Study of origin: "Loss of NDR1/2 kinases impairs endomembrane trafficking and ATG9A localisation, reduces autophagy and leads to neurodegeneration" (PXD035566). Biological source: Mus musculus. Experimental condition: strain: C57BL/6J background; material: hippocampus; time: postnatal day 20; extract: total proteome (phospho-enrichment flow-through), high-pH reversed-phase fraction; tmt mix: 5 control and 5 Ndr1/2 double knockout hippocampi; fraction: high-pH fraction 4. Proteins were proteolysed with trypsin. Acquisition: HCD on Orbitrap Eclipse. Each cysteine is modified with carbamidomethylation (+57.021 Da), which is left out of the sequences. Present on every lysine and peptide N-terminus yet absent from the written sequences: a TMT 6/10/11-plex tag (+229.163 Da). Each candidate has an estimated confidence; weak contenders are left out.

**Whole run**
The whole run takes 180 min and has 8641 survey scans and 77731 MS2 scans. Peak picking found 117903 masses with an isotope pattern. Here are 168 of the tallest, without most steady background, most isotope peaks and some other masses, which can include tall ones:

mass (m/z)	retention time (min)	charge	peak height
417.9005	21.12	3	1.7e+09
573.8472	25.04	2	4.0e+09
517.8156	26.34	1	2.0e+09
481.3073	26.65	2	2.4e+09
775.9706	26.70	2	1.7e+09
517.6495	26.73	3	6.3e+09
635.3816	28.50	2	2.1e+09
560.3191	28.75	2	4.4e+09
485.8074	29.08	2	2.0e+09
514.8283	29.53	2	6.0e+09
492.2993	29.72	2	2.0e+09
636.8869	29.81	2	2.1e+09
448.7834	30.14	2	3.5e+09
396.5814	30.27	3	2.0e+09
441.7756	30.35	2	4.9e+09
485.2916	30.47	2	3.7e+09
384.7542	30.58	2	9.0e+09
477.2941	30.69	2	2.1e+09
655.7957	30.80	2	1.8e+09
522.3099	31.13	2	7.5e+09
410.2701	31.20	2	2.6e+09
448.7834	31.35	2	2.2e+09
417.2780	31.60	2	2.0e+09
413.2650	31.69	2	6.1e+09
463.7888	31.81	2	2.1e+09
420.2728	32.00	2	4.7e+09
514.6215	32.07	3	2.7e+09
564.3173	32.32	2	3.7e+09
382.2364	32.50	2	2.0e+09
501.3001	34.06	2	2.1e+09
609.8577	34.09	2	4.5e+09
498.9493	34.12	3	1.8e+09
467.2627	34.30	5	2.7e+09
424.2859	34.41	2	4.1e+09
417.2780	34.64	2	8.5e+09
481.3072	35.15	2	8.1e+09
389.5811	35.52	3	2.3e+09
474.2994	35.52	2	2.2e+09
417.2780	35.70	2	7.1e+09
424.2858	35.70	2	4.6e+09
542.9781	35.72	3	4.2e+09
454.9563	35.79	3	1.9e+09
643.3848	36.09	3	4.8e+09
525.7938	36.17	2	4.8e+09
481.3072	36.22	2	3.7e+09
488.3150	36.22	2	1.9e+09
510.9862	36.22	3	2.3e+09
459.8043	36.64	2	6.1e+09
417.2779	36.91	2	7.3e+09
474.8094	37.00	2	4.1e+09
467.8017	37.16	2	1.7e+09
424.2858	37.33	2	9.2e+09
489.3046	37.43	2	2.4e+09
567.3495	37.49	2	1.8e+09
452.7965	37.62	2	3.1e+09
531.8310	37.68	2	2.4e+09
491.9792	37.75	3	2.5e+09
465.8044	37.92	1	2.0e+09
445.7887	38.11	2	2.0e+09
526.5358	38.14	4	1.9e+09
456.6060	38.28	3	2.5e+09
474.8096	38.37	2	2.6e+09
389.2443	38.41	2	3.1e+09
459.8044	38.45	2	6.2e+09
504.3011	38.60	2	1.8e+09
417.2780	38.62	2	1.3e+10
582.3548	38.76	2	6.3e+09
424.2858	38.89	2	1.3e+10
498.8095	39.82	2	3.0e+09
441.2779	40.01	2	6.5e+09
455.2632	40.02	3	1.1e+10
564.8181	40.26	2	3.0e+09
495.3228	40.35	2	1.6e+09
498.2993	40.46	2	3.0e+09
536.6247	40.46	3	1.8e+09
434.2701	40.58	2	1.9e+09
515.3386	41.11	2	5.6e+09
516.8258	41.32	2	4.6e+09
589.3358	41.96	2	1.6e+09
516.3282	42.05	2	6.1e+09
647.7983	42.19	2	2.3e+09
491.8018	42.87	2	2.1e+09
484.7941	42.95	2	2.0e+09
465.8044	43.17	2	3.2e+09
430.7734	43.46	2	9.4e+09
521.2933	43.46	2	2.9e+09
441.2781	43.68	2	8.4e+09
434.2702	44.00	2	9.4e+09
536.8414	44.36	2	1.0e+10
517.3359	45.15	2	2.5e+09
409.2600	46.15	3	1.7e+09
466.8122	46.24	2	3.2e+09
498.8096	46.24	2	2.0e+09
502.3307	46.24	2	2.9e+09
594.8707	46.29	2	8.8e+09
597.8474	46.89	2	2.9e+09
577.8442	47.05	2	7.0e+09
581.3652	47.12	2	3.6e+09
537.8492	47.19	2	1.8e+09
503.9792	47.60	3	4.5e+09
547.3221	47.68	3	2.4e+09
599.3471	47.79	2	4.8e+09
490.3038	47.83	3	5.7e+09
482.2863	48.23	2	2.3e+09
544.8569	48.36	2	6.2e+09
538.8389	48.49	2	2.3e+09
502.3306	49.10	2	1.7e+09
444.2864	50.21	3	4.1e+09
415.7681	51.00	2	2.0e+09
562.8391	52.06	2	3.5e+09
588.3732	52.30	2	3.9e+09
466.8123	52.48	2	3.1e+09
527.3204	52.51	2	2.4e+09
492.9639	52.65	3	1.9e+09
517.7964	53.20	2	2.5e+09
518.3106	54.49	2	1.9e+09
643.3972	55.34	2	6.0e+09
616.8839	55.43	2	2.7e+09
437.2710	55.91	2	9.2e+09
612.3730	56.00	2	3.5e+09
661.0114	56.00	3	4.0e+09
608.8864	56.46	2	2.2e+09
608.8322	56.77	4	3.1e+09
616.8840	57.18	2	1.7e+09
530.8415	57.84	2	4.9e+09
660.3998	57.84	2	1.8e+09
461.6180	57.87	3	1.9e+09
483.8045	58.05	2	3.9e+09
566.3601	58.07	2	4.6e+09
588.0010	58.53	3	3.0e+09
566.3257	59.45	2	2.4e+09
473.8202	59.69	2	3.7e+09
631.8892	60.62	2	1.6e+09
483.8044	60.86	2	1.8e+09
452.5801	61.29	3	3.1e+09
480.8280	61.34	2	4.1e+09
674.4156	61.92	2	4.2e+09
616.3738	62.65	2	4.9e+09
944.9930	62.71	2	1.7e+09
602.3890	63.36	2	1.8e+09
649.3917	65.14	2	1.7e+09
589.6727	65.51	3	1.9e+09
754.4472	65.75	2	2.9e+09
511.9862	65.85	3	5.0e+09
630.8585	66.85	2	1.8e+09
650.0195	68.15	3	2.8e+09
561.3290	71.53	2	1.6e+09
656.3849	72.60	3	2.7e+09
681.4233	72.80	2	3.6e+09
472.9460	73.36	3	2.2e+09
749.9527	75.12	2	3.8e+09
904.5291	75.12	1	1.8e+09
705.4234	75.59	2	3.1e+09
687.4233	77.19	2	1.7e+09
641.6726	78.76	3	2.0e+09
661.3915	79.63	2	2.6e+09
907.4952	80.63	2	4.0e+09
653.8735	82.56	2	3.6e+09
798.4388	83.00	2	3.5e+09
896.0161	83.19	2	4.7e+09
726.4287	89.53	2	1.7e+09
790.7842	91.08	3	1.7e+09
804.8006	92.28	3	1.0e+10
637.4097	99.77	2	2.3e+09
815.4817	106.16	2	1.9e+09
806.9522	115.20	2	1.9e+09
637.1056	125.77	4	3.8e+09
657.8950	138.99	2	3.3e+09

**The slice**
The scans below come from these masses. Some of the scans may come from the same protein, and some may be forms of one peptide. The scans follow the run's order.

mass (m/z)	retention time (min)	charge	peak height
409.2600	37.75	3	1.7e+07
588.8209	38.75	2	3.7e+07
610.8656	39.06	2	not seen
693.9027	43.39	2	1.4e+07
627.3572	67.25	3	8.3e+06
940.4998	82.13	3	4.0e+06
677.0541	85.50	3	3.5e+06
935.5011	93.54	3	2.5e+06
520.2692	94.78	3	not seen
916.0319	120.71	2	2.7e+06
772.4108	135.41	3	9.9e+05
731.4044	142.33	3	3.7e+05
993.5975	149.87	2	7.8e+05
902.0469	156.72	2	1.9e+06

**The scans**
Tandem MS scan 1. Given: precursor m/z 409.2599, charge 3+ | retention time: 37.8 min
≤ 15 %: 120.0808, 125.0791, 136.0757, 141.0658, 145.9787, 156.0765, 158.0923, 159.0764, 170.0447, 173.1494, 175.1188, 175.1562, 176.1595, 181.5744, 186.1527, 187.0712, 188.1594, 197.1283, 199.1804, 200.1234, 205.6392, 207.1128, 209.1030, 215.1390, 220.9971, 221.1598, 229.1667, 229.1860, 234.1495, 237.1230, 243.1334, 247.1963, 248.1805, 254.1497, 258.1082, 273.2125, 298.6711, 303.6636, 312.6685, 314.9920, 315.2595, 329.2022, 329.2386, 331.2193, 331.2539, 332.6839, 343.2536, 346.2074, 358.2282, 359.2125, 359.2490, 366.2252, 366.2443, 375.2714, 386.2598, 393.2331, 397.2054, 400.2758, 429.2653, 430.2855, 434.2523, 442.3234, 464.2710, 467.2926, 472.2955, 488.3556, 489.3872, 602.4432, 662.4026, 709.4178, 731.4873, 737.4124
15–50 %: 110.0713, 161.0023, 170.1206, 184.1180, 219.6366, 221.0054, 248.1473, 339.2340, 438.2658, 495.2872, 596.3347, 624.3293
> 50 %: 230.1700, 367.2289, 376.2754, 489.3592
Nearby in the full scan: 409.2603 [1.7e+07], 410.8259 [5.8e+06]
Peaks accounted for:
y1	376.28
y2	489.36
y3	602.44
y4	731.49
y4^2+	366.24
b1	367.23
b1^2+	184.12
b2	438.27
b2^2+	219.64
b3	495.29
b3^2+	248.15
b4	624.33
b4^2+	312.67
b5	737.41
y1-NH3	359.25
b4-H2O^2+	303.66
a1	339.23
a3	467.29
a4	596.33
a5	709.42
int. GE-CO	159.08
int. GE	187.07
int. EI-CO	215.14
int. EI	243.13
int. AGE	258.11
immonium H	110.07
whole tag	230.17
Assignment: HAGEILK (99%)
From: SLIT and NTRK-like protein 2 (Slitrk2, Q810C0)

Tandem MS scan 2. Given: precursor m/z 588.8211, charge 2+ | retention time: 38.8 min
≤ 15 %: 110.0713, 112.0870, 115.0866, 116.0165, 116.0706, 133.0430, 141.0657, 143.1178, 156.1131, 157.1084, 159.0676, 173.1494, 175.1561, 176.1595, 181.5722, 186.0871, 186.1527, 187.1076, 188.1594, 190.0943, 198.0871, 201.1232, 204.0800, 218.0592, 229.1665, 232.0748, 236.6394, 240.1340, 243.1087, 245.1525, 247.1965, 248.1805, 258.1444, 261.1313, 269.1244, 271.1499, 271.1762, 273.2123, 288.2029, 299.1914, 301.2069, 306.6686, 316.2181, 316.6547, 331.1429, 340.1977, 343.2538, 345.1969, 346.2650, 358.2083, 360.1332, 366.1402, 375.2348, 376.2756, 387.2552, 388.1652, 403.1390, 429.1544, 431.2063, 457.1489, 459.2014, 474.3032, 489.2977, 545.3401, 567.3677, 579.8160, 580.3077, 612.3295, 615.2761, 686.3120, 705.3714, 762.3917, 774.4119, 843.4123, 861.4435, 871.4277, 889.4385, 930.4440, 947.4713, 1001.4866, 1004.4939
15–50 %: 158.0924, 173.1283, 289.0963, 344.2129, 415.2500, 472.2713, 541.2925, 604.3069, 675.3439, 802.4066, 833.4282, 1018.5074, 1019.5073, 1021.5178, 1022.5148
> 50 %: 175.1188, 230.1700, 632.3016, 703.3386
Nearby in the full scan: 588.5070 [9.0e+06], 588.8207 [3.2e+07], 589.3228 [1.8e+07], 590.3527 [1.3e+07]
Peaks accounted for:
y1	175.12
y2	288.20
y3	375.23
y4	474.30
y5	545.34
y6	705.37
y7	762.39
y8	833.43
b1	344.21
b2	415.25
b3	472.27
b4	632.30
b5	703.34
b6	802.41
b7	889.44
y1-H2O	157.11
y1-NH3	158.09
y2-NH3	271.18
y3-NH3	358.21
b4-NH3	615.28
b5-NH3	686.31
b7-H2O	871.43
a1	316.22
a2	387.26
a4	604.31
a5	675.34
a6	774.41
a7	861.44
p-H2O^2+	579.82
p-NH3^2+	580.31
int. SL-CO	173.13
int. VS	187.11
int. SL	201.12
int. CA-CO	204.08
int. GC	218.06
int. CA	232.07
int. AVS-H2O	240.13
int. AVS	258.14
int. AGC	289.10
int. CAV	331.14
int. AGCA	360.13
int. GCAV	388.17
immonium R-NH3	112.09
immonium C(cam)	133.04
whole tag	230.17
Assignment: NAGCAVSLR (99%)
From: Synaptojanin-2-binding protein (Synj2bp, Q9D6K5)

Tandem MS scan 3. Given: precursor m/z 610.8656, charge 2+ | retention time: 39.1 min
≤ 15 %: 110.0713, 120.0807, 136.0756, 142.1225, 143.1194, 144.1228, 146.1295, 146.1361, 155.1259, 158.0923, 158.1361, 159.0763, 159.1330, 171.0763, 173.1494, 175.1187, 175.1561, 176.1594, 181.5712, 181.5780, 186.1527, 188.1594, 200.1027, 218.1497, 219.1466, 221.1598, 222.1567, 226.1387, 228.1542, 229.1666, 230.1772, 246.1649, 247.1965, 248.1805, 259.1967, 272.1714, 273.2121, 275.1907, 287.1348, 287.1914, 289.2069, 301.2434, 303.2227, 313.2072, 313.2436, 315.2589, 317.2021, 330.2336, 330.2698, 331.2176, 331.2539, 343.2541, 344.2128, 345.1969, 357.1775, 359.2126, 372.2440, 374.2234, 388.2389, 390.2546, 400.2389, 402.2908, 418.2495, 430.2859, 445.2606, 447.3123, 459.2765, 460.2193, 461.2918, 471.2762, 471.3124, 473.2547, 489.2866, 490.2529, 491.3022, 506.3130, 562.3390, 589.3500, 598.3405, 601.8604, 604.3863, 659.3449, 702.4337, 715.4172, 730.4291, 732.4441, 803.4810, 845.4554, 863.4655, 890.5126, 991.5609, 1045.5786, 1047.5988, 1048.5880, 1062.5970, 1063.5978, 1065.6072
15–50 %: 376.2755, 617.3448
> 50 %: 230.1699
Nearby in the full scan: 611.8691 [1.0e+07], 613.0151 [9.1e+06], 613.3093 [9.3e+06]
Peaks accounted for:
y1	376.28
y2	491.30
y3	604.39
y4	732.44
y5	803.48
y6	890.51
b1	331.22
b2	418.25
b3	489.29
b4	617.34
b5	730.43
b6	845.46
y4-NH3	715.42
b2-H2O	400.24
b3-H2O	471.28
a1	303.22
a2	390.25
a3	461.29
a4	589.35
a5	702.43
p-H2O^2+	601.86
int. SAQ	287.13
int. QLD	357.18
whole tag	230.17
Assignment: TSAQLDK (99%)
From: TBC1 domain family member 10A (Tbc1d10a, P58802)

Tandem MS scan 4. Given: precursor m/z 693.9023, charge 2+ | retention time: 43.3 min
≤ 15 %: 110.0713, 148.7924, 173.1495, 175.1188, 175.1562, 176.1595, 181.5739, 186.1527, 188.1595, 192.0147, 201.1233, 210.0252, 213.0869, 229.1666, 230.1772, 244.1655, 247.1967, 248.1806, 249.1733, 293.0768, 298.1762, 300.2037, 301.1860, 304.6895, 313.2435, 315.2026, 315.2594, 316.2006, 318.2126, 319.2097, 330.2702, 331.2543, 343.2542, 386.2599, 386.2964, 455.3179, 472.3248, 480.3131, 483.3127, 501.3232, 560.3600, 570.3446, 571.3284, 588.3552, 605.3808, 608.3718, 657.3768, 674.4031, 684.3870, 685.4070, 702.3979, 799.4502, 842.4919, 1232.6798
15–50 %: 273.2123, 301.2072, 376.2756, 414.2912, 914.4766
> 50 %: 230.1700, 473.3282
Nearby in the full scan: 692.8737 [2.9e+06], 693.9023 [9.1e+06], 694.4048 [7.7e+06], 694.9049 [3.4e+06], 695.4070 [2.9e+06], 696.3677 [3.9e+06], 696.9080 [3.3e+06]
Peaks accounted for:
y1	376.28
y2	473.33
y4	685.41
b1	301.21
b2	414.29
b3	501.32
b4	588.36
b5	702.40
b6	799.45
b7	914.48
y2-H2O	455.32
y3-NH3	571.33
b3-H2O	483.31
b4-H2O	570.34
b5-H2O	684.39
a1	273.21
a2	386.30
a4	560.36
a5	674.40
int. LS	201.12
int. PD	213.09
whole tag	230.17
Assignment: ALSSNPDPK (99%)
From: 3-oxoacyl-[acyl-carrier-protein] synthase, mitochondrial (Oxsm, Q9D404)

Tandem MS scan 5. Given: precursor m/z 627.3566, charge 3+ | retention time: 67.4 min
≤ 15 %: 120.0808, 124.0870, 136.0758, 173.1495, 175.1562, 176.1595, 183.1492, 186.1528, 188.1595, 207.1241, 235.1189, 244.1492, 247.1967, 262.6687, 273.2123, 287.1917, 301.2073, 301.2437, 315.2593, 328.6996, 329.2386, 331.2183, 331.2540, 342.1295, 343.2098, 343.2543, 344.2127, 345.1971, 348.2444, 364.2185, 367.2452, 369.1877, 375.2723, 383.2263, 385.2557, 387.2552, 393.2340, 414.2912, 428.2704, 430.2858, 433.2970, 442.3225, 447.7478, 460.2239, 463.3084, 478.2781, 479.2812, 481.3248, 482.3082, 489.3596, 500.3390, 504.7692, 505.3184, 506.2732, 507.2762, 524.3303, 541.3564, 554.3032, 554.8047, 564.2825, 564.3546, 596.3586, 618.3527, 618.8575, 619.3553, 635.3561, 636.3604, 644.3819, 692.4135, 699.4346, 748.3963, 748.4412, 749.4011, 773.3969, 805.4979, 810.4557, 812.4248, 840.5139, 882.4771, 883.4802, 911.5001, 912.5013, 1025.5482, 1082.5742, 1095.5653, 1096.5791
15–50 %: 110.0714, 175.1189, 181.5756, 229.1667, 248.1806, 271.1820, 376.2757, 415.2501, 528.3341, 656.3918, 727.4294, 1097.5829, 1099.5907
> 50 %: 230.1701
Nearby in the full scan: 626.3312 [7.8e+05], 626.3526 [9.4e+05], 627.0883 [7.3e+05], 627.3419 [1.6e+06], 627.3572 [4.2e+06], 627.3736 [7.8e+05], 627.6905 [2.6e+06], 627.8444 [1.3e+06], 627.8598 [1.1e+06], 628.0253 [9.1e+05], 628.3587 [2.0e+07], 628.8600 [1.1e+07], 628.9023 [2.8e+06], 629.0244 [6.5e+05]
Peaks accounted for:
y1	175.12
y2	331.22
y4	541.36
y4^2+	271.18
y5^2+	328.70
y7	882.48
b1	287.19
b2	415.25
b3	528.33
b4	656.39
b5	727.43
b6	840.51
y4-NH3	524.33
y4-NH3^2+	262.67
a2	387.26
a3	500.34
a5	699.43
int. PED	342.13
int. PIR	367.25
whole tag	230.17
y7 isotope	883.48
Assignment: GQIQALASPEDPIRR (99%)
From: T-complex protein 11-like protein 1 (Tcp11l1, Q8BTG3)

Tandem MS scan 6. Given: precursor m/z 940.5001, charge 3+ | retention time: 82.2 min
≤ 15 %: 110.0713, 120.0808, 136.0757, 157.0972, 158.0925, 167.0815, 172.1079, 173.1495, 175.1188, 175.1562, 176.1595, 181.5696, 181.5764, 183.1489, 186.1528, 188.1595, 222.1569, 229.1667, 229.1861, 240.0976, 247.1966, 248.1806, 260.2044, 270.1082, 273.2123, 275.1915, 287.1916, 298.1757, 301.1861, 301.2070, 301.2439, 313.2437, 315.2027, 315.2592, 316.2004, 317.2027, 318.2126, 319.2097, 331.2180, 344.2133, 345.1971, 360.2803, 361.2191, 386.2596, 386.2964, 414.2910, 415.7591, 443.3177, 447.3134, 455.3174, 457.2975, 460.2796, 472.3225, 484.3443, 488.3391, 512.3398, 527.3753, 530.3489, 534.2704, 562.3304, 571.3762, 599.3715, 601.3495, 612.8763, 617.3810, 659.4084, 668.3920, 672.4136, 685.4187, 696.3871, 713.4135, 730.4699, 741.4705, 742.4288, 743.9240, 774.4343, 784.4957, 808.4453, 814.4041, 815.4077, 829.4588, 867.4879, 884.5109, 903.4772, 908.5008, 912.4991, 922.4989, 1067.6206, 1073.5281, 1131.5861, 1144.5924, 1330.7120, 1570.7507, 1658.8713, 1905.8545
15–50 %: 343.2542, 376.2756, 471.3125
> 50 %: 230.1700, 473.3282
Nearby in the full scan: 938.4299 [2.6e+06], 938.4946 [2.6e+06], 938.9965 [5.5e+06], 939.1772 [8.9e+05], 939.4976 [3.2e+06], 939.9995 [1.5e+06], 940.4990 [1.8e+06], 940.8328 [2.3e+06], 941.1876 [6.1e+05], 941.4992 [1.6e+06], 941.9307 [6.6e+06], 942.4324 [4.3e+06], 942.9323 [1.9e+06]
Peaks accounted for:
y1	376.28
y2	473.33
y5	742.43
y6	829.46
b1	343.25
b2	471.31
b3	599.37
b4	713.41
b6	867.49
b7^2+	612.88
b9^2+	743.92
b10^2+	808.45
b12^2+	922.50
y2-H2O	455.32
y7-CH4SO	912.50
b4-NH3	696.39
a1	315.26
a2	443.32
a3	571.38
a4	685.42
int. PGD	270.11
int. PGK	512.34
int. PGKF	659.41
int. PGKFD	774.43
int. PGKFDE	903.48
immonium F	120.08
whole tag	230.17
Assignment: LQQNPGKFDELDM(ox)SPGDPK (98%)
From: TBC1 domain family member 10A (Tbc1d10a, P58802)

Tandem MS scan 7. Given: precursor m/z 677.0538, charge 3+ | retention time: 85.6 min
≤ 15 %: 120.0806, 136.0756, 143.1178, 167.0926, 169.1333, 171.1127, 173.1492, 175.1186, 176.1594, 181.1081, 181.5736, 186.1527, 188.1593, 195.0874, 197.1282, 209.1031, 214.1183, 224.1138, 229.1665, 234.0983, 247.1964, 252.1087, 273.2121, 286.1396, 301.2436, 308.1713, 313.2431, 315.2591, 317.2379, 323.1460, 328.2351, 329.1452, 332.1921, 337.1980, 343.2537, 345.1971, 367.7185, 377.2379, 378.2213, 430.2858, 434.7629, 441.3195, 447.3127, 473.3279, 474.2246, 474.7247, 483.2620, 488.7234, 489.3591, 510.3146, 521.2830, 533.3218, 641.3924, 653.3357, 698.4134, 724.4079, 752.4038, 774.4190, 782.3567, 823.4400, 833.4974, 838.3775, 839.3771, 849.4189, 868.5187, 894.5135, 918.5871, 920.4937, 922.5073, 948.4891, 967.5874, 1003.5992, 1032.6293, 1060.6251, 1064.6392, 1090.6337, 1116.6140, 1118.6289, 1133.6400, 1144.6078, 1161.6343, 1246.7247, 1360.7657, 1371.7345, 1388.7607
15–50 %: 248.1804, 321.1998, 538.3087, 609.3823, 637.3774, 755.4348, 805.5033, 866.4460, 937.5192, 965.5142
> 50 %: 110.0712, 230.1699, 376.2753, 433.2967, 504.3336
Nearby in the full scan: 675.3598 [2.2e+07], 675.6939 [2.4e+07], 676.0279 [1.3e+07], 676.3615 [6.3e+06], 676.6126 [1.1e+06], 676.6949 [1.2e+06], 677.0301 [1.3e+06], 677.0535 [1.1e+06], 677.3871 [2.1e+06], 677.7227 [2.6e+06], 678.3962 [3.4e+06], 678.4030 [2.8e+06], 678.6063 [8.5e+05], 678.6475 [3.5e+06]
Peaks accounted for: -
Assignment: unknown

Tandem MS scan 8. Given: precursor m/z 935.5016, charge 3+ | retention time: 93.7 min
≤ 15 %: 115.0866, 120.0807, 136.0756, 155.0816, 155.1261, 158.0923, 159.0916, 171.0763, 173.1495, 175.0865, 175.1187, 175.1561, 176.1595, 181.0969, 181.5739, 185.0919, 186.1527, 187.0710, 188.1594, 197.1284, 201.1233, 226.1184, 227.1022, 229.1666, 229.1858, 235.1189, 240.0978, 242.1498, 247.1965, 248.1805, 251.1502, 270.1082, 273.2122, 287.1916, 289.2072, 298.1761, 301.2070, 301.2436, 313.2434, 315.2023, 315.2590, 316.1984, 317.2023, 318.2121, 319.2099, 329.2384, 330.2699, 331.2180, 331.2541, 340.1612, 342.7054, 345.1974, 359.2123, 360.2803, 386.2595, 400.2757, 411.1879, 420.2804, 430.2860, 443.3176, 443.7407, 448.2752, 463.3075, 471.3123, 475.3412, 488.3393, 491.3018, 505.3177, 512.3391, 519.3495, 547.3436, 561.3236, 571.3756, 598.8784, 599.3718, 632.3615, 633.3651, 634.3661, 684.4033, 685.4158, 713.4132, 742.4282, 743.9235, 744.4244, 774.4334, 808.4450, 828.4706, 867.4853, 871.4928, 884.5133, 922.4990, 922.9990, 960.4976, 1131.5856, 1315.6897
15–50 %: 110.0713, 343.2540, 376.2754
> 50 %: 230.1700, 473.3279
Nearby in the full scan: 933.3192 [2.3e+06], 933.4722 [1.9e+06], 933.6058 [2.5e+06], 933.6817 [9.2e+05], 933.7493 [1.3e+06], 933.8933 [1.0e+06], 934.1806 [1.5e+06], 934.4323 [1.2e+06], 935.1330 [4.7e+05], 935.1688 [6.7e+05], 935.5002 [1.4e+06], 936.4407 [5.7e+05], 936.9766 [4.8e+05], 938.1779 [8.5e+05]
Peaks accounted for:
y1	376.28
y2	473.33
y5	742.43
y7	960.50
b1	343.25
b2	471.31
b3	599.37
b4	713.41
b6	867.49
b9^2+	743.92
b10^2+	808.45
b12^2+	922.50
a1	315.26
a2	443.32
a3	571.38
a4	685.42
int. PGD	270.11
int. QNP	340.16
int. PGK	512.34
int. PGKFD	774.43
immonium F	120.08
whole tag	230.17
b9^2+ isotope	744.42
b12^2+ isotope	923.00
Assignment: LQQNPGKFDELDMSPGDPK as its M+1 isotope (99%)
From: TBC1 domain family member 10A (Tbc1d10a, P58802)

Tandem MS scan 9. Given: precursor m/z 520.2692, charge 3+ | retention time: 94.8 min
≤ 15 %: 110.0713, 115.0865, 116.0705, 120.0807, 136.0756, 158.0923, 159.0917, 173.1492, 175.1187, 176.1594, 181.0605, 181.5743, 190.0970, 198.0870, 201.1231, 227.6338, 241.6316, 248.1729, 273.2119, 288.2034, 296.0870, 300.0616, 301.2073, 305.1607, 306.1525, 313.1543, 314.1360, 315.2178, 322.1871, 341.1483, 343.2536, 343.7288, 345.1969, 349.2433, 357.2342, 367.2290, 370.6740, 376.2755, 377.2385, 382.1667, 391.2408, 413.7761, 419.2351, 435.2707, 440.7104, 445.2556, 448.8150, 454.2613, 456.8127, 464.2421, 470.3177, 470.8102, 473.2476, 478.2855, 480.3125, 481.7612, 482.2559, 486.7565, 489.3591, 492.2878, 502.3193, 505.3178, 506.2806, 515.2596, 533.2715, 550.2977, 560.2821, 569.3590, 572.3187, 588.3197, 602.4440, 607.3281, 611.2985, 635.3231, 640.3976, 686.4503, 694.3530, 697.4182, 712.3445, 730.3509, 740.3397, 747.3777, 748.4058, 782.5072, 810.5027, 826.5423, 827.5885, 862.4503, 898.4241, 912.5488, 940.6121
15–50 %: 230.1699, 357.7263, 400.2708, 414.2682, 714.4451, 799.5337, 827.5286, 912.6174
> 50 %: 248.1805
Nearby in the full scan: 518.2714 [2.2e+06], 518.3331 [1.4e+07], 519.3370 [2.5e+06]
Peaks accounted for: -
Assignment: unassigned

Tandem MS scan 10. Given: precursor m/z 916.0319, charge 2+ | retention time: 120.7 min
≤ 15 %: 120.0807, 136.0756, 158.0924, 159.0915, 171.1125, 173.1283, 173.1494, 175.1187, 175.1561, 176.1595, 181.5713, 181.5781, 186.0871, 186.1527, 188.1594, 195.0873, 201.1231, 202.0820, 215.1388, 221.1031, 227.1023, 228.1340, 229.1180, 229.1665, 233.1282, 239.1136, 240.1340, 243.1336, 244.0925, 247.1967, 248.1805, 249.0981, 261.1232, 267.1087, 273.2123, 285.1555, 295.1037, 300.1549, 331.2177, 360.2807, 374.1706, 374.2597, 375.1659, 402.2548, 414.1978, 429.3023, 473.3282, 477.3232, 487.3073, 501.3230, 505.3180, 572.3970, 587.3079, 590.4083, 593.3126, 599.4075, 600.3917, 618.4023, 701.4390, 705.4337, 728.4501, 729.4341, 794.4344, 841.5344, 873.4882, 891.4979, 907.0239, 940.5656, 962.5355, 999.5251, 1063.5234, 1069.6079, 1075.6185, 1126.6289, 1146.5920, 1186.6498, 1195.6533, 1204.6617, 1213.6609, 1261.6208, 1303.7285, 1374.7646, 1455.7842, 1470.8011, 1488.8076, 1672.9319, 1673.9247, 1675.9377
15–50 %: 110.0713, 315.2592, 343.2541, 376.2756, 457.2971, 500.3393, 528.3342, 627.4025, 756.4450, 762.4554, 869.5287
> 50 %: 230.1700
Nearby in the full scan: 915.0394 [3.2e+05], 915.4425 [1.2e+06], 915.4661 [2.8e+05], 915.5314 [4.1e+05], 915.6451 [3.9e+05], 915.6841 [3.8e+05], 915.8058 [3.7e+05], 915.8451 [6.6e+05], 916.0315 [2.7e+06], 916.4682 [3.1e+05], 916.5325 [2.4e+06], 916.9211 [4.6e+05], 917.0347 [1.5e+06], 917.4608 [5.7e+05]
Peaks accounted for:
y1	376.28
y2	505.32
y3	618.40
y4	705.43
y5	762.46
y6	891.50
y7	962.54
y8	1075.62
y9	1204.66
y10	1303.73
y11	1374.76
y12	1488.81
b1	343.25
b2	457.30
b3	528.33
b4	627.40
b5	756.45
b6	869.53
b7	940.57
b8	1069.61
b9	1126.63
b10	1213.66
b12	1455.78
y2-H2O	487.31
y3-H2O	600.39
y6-H2O	873.49
y9-H2O	1186.65
y12-H2O	1470.80
b10-H2O	1195.65
a1	315.26
a2	429.30
a3	500.34
a4	599.41
a5	728.45
a6	841.53
p-H2O^2+	907.02
int. NA-CO	158.09
int. AV	171.11
int. SL-CO	173.13
int. NA	186.09
int. SL	201.12
int. EL-CO	215.14
int. VE	229.12
int. EL	243.13
int. NAV	285.16
int. AVE	300.15
int. NAVE	414.20
whole tag	230.17
Assignment: INAVELAEGSLEK (99%)
From: T-complex protein 11-like protein 1 (Tcp11l1, Q8BTG3)

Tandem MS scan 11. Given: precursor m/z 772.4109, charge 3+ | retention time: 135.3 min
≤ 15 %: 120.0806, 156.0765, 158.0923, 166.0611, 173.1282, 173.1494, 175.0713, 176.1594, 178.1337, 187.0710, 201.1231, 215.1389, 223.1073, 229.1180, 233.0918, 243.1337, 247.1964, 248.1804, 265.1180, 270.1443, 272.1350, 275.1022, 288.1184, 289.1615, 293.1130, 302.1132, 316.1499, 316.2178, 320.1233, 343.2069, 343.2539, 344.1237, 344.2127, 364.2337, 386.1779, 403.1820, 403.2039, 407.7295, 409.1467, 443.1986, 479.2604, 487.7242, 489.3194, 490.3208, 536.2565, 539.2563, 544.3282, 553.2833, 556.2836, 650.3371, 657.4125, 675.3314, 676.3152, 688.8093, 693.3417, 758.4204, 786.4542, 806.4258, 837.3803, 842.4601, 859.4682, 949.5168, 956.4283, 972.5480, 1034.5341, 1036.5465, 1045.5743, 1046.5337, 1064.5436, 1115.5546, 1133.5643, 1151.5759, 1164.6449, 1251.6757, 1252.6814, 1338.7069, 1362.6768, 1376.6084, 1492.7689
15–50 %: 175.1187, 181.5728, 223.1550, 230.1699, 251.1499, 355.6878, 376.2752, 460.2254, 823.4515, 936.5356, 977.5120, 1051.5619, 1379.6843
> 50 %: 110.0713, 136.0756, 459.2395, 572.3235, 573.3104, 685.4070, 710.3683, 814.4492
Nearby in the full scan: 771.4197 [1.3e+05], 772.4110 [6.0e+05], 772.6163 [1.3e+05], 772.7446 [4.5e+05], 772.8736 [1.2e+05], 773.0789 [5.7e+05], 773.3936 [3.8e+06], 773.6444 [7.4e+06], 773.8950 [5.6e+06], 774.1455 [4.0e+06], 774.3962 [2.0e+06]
Peaks accounted for:
y1	175.12
y2	289.16
y3	403.20
y4	460.23
y5	573.31
y6	710.37
y6^2+	355.69
y7	823.45
y8	936.54
y9	1051.56
y10	1164.64
y11	1251.68
y12	1338.71
b1	344.21
b2	459.24
b3	572.32
b4	685.41
b5	814.45
b6	977.51
b7	1064.54
b8	1151.58
b10	1379.68
b11	1492.77
y1-NH3	158.09
y2-NH3	272.14
y3-NH3	386.18
y4-NH3	443.20
y5-NH3	556.28
y6-NH3	693.34
y7-NH3	806.43
y9-NH3	1034.53
b7-H2O	1046.53
b8-H2O	1133.56
a1	316.22
a3	544.33
a4	657.41
a5	786.45
a6	949.52
a7	1036.55
int. SL-CO	173.13
int. SS	175.07
int. SL	201.12
int. LE-CO	215.14
int. LH-CO	223.16
int. DL	229.12
int. LE	243.13
int. LH	251.15
int. EY-CO	265.12
int. EY-H2O	275.10
int. EY	293.11
int. SLD	316.15
int. LLH	364.23
int. SSLD	403.18
int. DLLH	479.26
immonium H	110.07
immonium Y	136.08
whole tag	230.17
y11 isotope	1252.68
Assignment: NDLLEYSSLDLLHLGNNR (99%)
From: SLIT and NTRK-like protein 2 (Slitrk2, Q810C0)

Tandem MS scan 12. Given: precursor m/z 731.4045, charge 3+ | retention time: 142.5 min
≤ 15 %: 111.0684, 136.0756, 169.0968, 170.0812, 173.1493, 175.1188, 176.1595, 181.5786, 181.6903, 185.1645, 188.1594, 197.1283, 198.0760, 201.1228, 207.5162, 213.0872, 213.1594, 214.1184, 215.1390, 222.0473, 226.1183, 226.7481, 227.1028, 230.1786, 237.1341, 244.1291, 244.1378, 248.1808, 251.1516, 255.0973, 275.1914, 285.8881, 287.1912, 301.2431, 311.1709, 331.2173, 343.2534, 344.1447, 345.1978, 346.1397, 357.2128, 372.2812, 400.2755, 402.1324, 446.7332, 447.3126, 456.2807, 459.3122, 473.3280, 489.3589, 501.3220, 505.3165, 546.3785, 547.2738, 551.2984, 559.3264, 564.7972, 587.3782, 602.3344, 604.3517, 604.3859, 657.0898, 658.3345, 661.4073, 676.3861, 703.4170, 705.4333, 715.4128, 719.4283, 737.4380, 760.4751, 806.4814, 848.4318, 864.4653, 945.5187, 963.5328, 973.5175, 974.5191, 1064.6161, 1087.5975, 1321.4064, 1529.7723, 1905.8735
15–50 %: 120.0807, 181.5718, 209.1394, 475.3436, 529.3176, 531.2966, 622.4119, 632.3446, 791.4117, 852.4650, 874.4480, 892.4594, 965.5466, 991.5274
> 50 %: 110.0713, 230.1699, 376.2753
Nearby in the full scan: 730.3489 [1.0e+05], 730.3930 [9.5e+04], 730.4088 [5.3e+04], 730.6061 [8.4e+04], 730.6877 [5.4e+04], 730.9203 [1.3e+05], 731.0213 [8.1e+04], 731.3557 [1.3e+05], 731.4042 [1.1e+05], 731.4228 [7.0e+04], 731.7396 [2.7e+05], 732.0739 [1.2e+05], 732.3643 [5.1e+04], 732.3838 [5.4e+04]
Peaks accounted for:
y1	376.28
y2	475.34
y3	622.41
y4	737.44
y5	852.47
y6	965.55
y7	1064.62
b1	287.19
b2	400.28
b3	529.32
b4	676.39
b5	791.41
b6	892.46
b7	991.53
b8^2+	564.80
y4-H2O	719.43
b6-H2O	874.45
b7-H2O	973.52
a2	372.28
a3	501.32
a6	864.47
a7	963.53
int. VL-CO	185.16
int. TV	201.12
int. VH-CO	209.14
int. VL	213.16
int. VH	237.13
int. LDD	344.14
immonium H	110.07
immonium F	120.08
whole tag	230.17
Assignment: GLEFDTVHVLDDFVK (99%)
From: F-box DNA helicase 1 (Fbh1, Q8K2I9)

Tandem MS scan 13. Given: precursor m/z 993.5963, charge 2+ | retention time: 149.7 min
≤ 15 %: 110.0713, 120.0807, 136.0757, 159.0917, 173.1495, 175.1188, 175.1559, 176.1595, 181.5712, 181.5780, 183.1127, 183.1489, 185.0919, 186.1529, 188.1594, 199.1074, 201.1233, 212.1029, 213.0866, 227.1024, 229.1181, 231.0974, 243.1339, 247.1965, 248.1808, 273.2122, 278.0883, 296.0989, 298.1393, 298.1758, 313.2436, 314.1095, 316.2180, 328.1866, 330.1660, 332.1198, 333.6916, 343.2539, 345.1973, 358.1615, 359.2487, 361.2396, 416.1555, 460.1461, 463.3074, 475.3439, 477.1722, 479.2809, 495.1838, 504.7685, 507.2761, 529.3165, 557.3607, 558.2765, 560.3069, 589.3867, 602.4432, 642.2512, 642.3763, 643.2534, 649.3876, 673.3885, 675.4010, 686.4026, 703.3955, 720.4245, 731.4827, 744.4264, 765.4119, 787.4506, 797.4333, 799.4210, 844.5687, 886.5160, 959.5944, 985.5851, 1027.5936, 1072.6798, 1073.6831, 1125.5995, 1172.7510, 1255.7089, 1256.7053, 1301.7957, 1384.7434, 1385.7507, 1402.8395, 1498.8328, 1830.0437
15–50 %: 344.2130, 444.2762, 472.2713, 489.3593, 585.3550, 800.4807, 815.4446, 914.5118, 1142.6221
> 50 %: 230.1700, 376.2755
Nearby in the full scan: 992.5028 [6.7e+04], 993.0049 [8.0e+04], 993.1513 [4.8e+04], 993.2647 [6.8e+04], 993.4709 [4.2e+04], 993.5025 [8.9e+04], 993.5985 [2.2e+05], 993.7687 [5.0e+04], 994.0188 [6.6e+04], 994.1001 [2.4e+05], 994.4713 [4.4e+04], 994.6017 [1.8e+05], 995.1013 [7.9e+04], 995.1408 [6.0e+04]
Peaks accounted for:
y1	376.28
y2	489.36
y3	602.44
y4	731.48
y5	844.57
y6	959.59
y7	1072.68
b1	344.21
b2	472.27
b3	585.36
b4	686.40
b5	815.44
b6	914.51
b7	1027.59
b8	1142.62
b9	1255.71
b10	1384.74
y1-NH3	359.25
b5-H2O	797.43
b8-NH3	1125.60
a1	316.22
a2	444.28
a3	557.36
a5	787.45
a6	886.52
int. EV-CO	201.12
int. TE-H2O	213.09
int. EV	229.12
int. TE	231.10
int. LE	243.13
int. VLD	328.19
int. TEV	330.17
int. DLE	358.16
whole tag	230.17
Assignment: NQITEVLDLELIK (99%)
From: T-complex protein 11-like protein 1 (Tcp11l1, Q8BTG3)

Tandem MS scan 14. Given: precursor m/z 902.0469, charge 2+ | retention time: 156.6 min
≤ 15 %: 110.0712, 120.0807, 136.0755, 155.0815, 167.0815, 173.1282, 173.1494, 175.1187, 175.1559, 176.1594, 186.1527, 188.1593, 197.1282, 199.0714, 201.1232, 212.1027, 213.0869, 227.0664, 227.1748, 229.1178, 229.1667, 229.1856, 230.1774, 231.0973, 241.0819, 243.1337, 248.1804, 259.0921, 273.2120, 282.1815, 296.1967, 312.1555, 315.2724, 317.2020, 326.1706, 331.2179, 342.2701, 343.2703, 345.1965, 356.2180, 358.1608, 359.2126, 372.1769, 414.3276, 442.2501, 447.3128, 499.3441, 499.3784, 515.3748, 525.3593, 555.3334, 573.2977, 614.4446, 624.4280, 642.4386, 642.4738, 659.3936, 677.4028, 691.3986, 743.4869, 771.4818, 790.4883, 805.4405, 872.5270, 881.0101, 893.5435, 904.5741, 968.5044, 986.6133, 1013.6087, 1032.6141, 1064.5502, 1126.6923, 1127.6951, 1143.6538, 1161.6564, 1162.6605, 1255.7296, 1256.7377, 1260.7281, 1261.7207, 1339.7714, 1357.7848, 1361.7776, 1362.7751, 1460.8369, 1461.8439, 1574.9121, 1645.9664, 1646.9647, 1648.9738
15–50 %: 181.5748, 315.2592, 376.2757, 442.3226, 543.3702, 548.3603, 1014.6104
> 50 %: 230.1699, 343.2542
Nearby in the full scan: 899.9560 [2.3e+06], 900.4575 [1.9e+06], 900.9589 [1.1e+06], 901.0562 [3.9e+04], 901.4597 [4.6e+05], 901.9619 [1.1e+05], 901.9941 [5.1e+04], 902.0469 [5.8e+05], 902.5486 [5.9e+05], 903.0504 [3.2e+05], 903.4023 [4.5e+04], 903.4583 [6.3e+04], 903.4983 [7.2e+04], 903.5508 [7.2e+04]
Peaks accounted for:
y1	376.28
y2	447.31
y3	548.36
y4	677.40
y5	790.49
y7	1032.61
y8	1161.66
y9	1260.73
y10	1361.78
y11	1460.84
b1	343.25
b2	442.32
b3	543.37
b4	642.44
b5	771.48
b7	1013.61
b8	1126.69
b9	1255.73
y4-H2O	659.39
y7-H2O	1014.61
y8-H2O	1143.65
b3-H2O	525.36
b4-H2O	624.43
a1	315.26
a2	414.33
a3	515.37
a4	614.44
a5	743.49
int. VT-CO	173.13
int. VT	201.12
int. ET-H2O	213.09
int. LL	227.17
int. VE	229.12
int. ET	231.10
int. EE-H2O	241.08
int. EL	243.13
int. EE	259.09
int. ELL	356.22
int. VEE	358.16
int. EEL	372.18
whole tag	230.17
y9 isotope	1261.72
Assignment: LVTVEELLETAK (99%)
From: T-complex protein 11-like protein 1 (Tcp11l1, Q8BTG3)

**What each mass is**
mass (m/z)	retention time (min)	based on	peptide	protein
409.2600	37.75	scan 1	HAGEILK	Slitrk2
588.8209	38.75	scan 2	NAGCAVSLR	Synj2bp
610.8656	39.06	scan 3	TSAQLDK	Tbc1d10a
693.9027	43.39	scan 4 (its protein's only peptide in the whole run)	ALSSNPDPK	Oxsm (rests on one peptide)
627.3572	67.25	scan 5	GQIQALASPEDPIRR	Tcp11l1
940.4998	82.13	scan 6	LQQNPGKFDELDM(ox)SPGDPK	Tbc1d10a
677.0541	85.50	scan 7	unknown	-
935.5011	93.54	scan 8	LQQNPGKFDELDMSPGDPK as its M+1 isotope	Tbc1d10a
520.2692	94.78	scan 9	unknown	-
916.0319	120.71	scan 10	INAVELAEGSLEK	Tcp11l1
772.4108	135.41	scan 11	NDLLEYSSLDLLHLGNNR	Slitrk2
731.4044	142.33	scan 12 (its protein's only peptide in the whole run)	GLEFDTVHVLDDFVK	Fbh1 (rests on one peptide)
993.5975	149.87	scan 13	NQITEVLDLELIK	Tcp11l1
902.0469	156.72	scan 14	LVTVEELLETAK	Tcp11l1

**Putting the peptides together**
- Scans 1 and 11: 2 peptides of SLIT and NTRK-like protein 2 (Slitrk2, Q810C0). These scans cover residues 394-411 and 565-571 of its 846 residues.
- Scans 3, 6 and 8: 2 peptides of TBC1 domain family member 10A (Tbc1d10a, P58802). These scans cover residues 131-149 and 438-444 of its 500 residues.
- Scans 5, 10, 13 and 14: 4 peptides of T-complex protein 11-like protein 1 (Tcp11l1, Q8BTG3). These scans cover residues 60-71, 90-102, 154-166 and 426-440 of its 509 residues.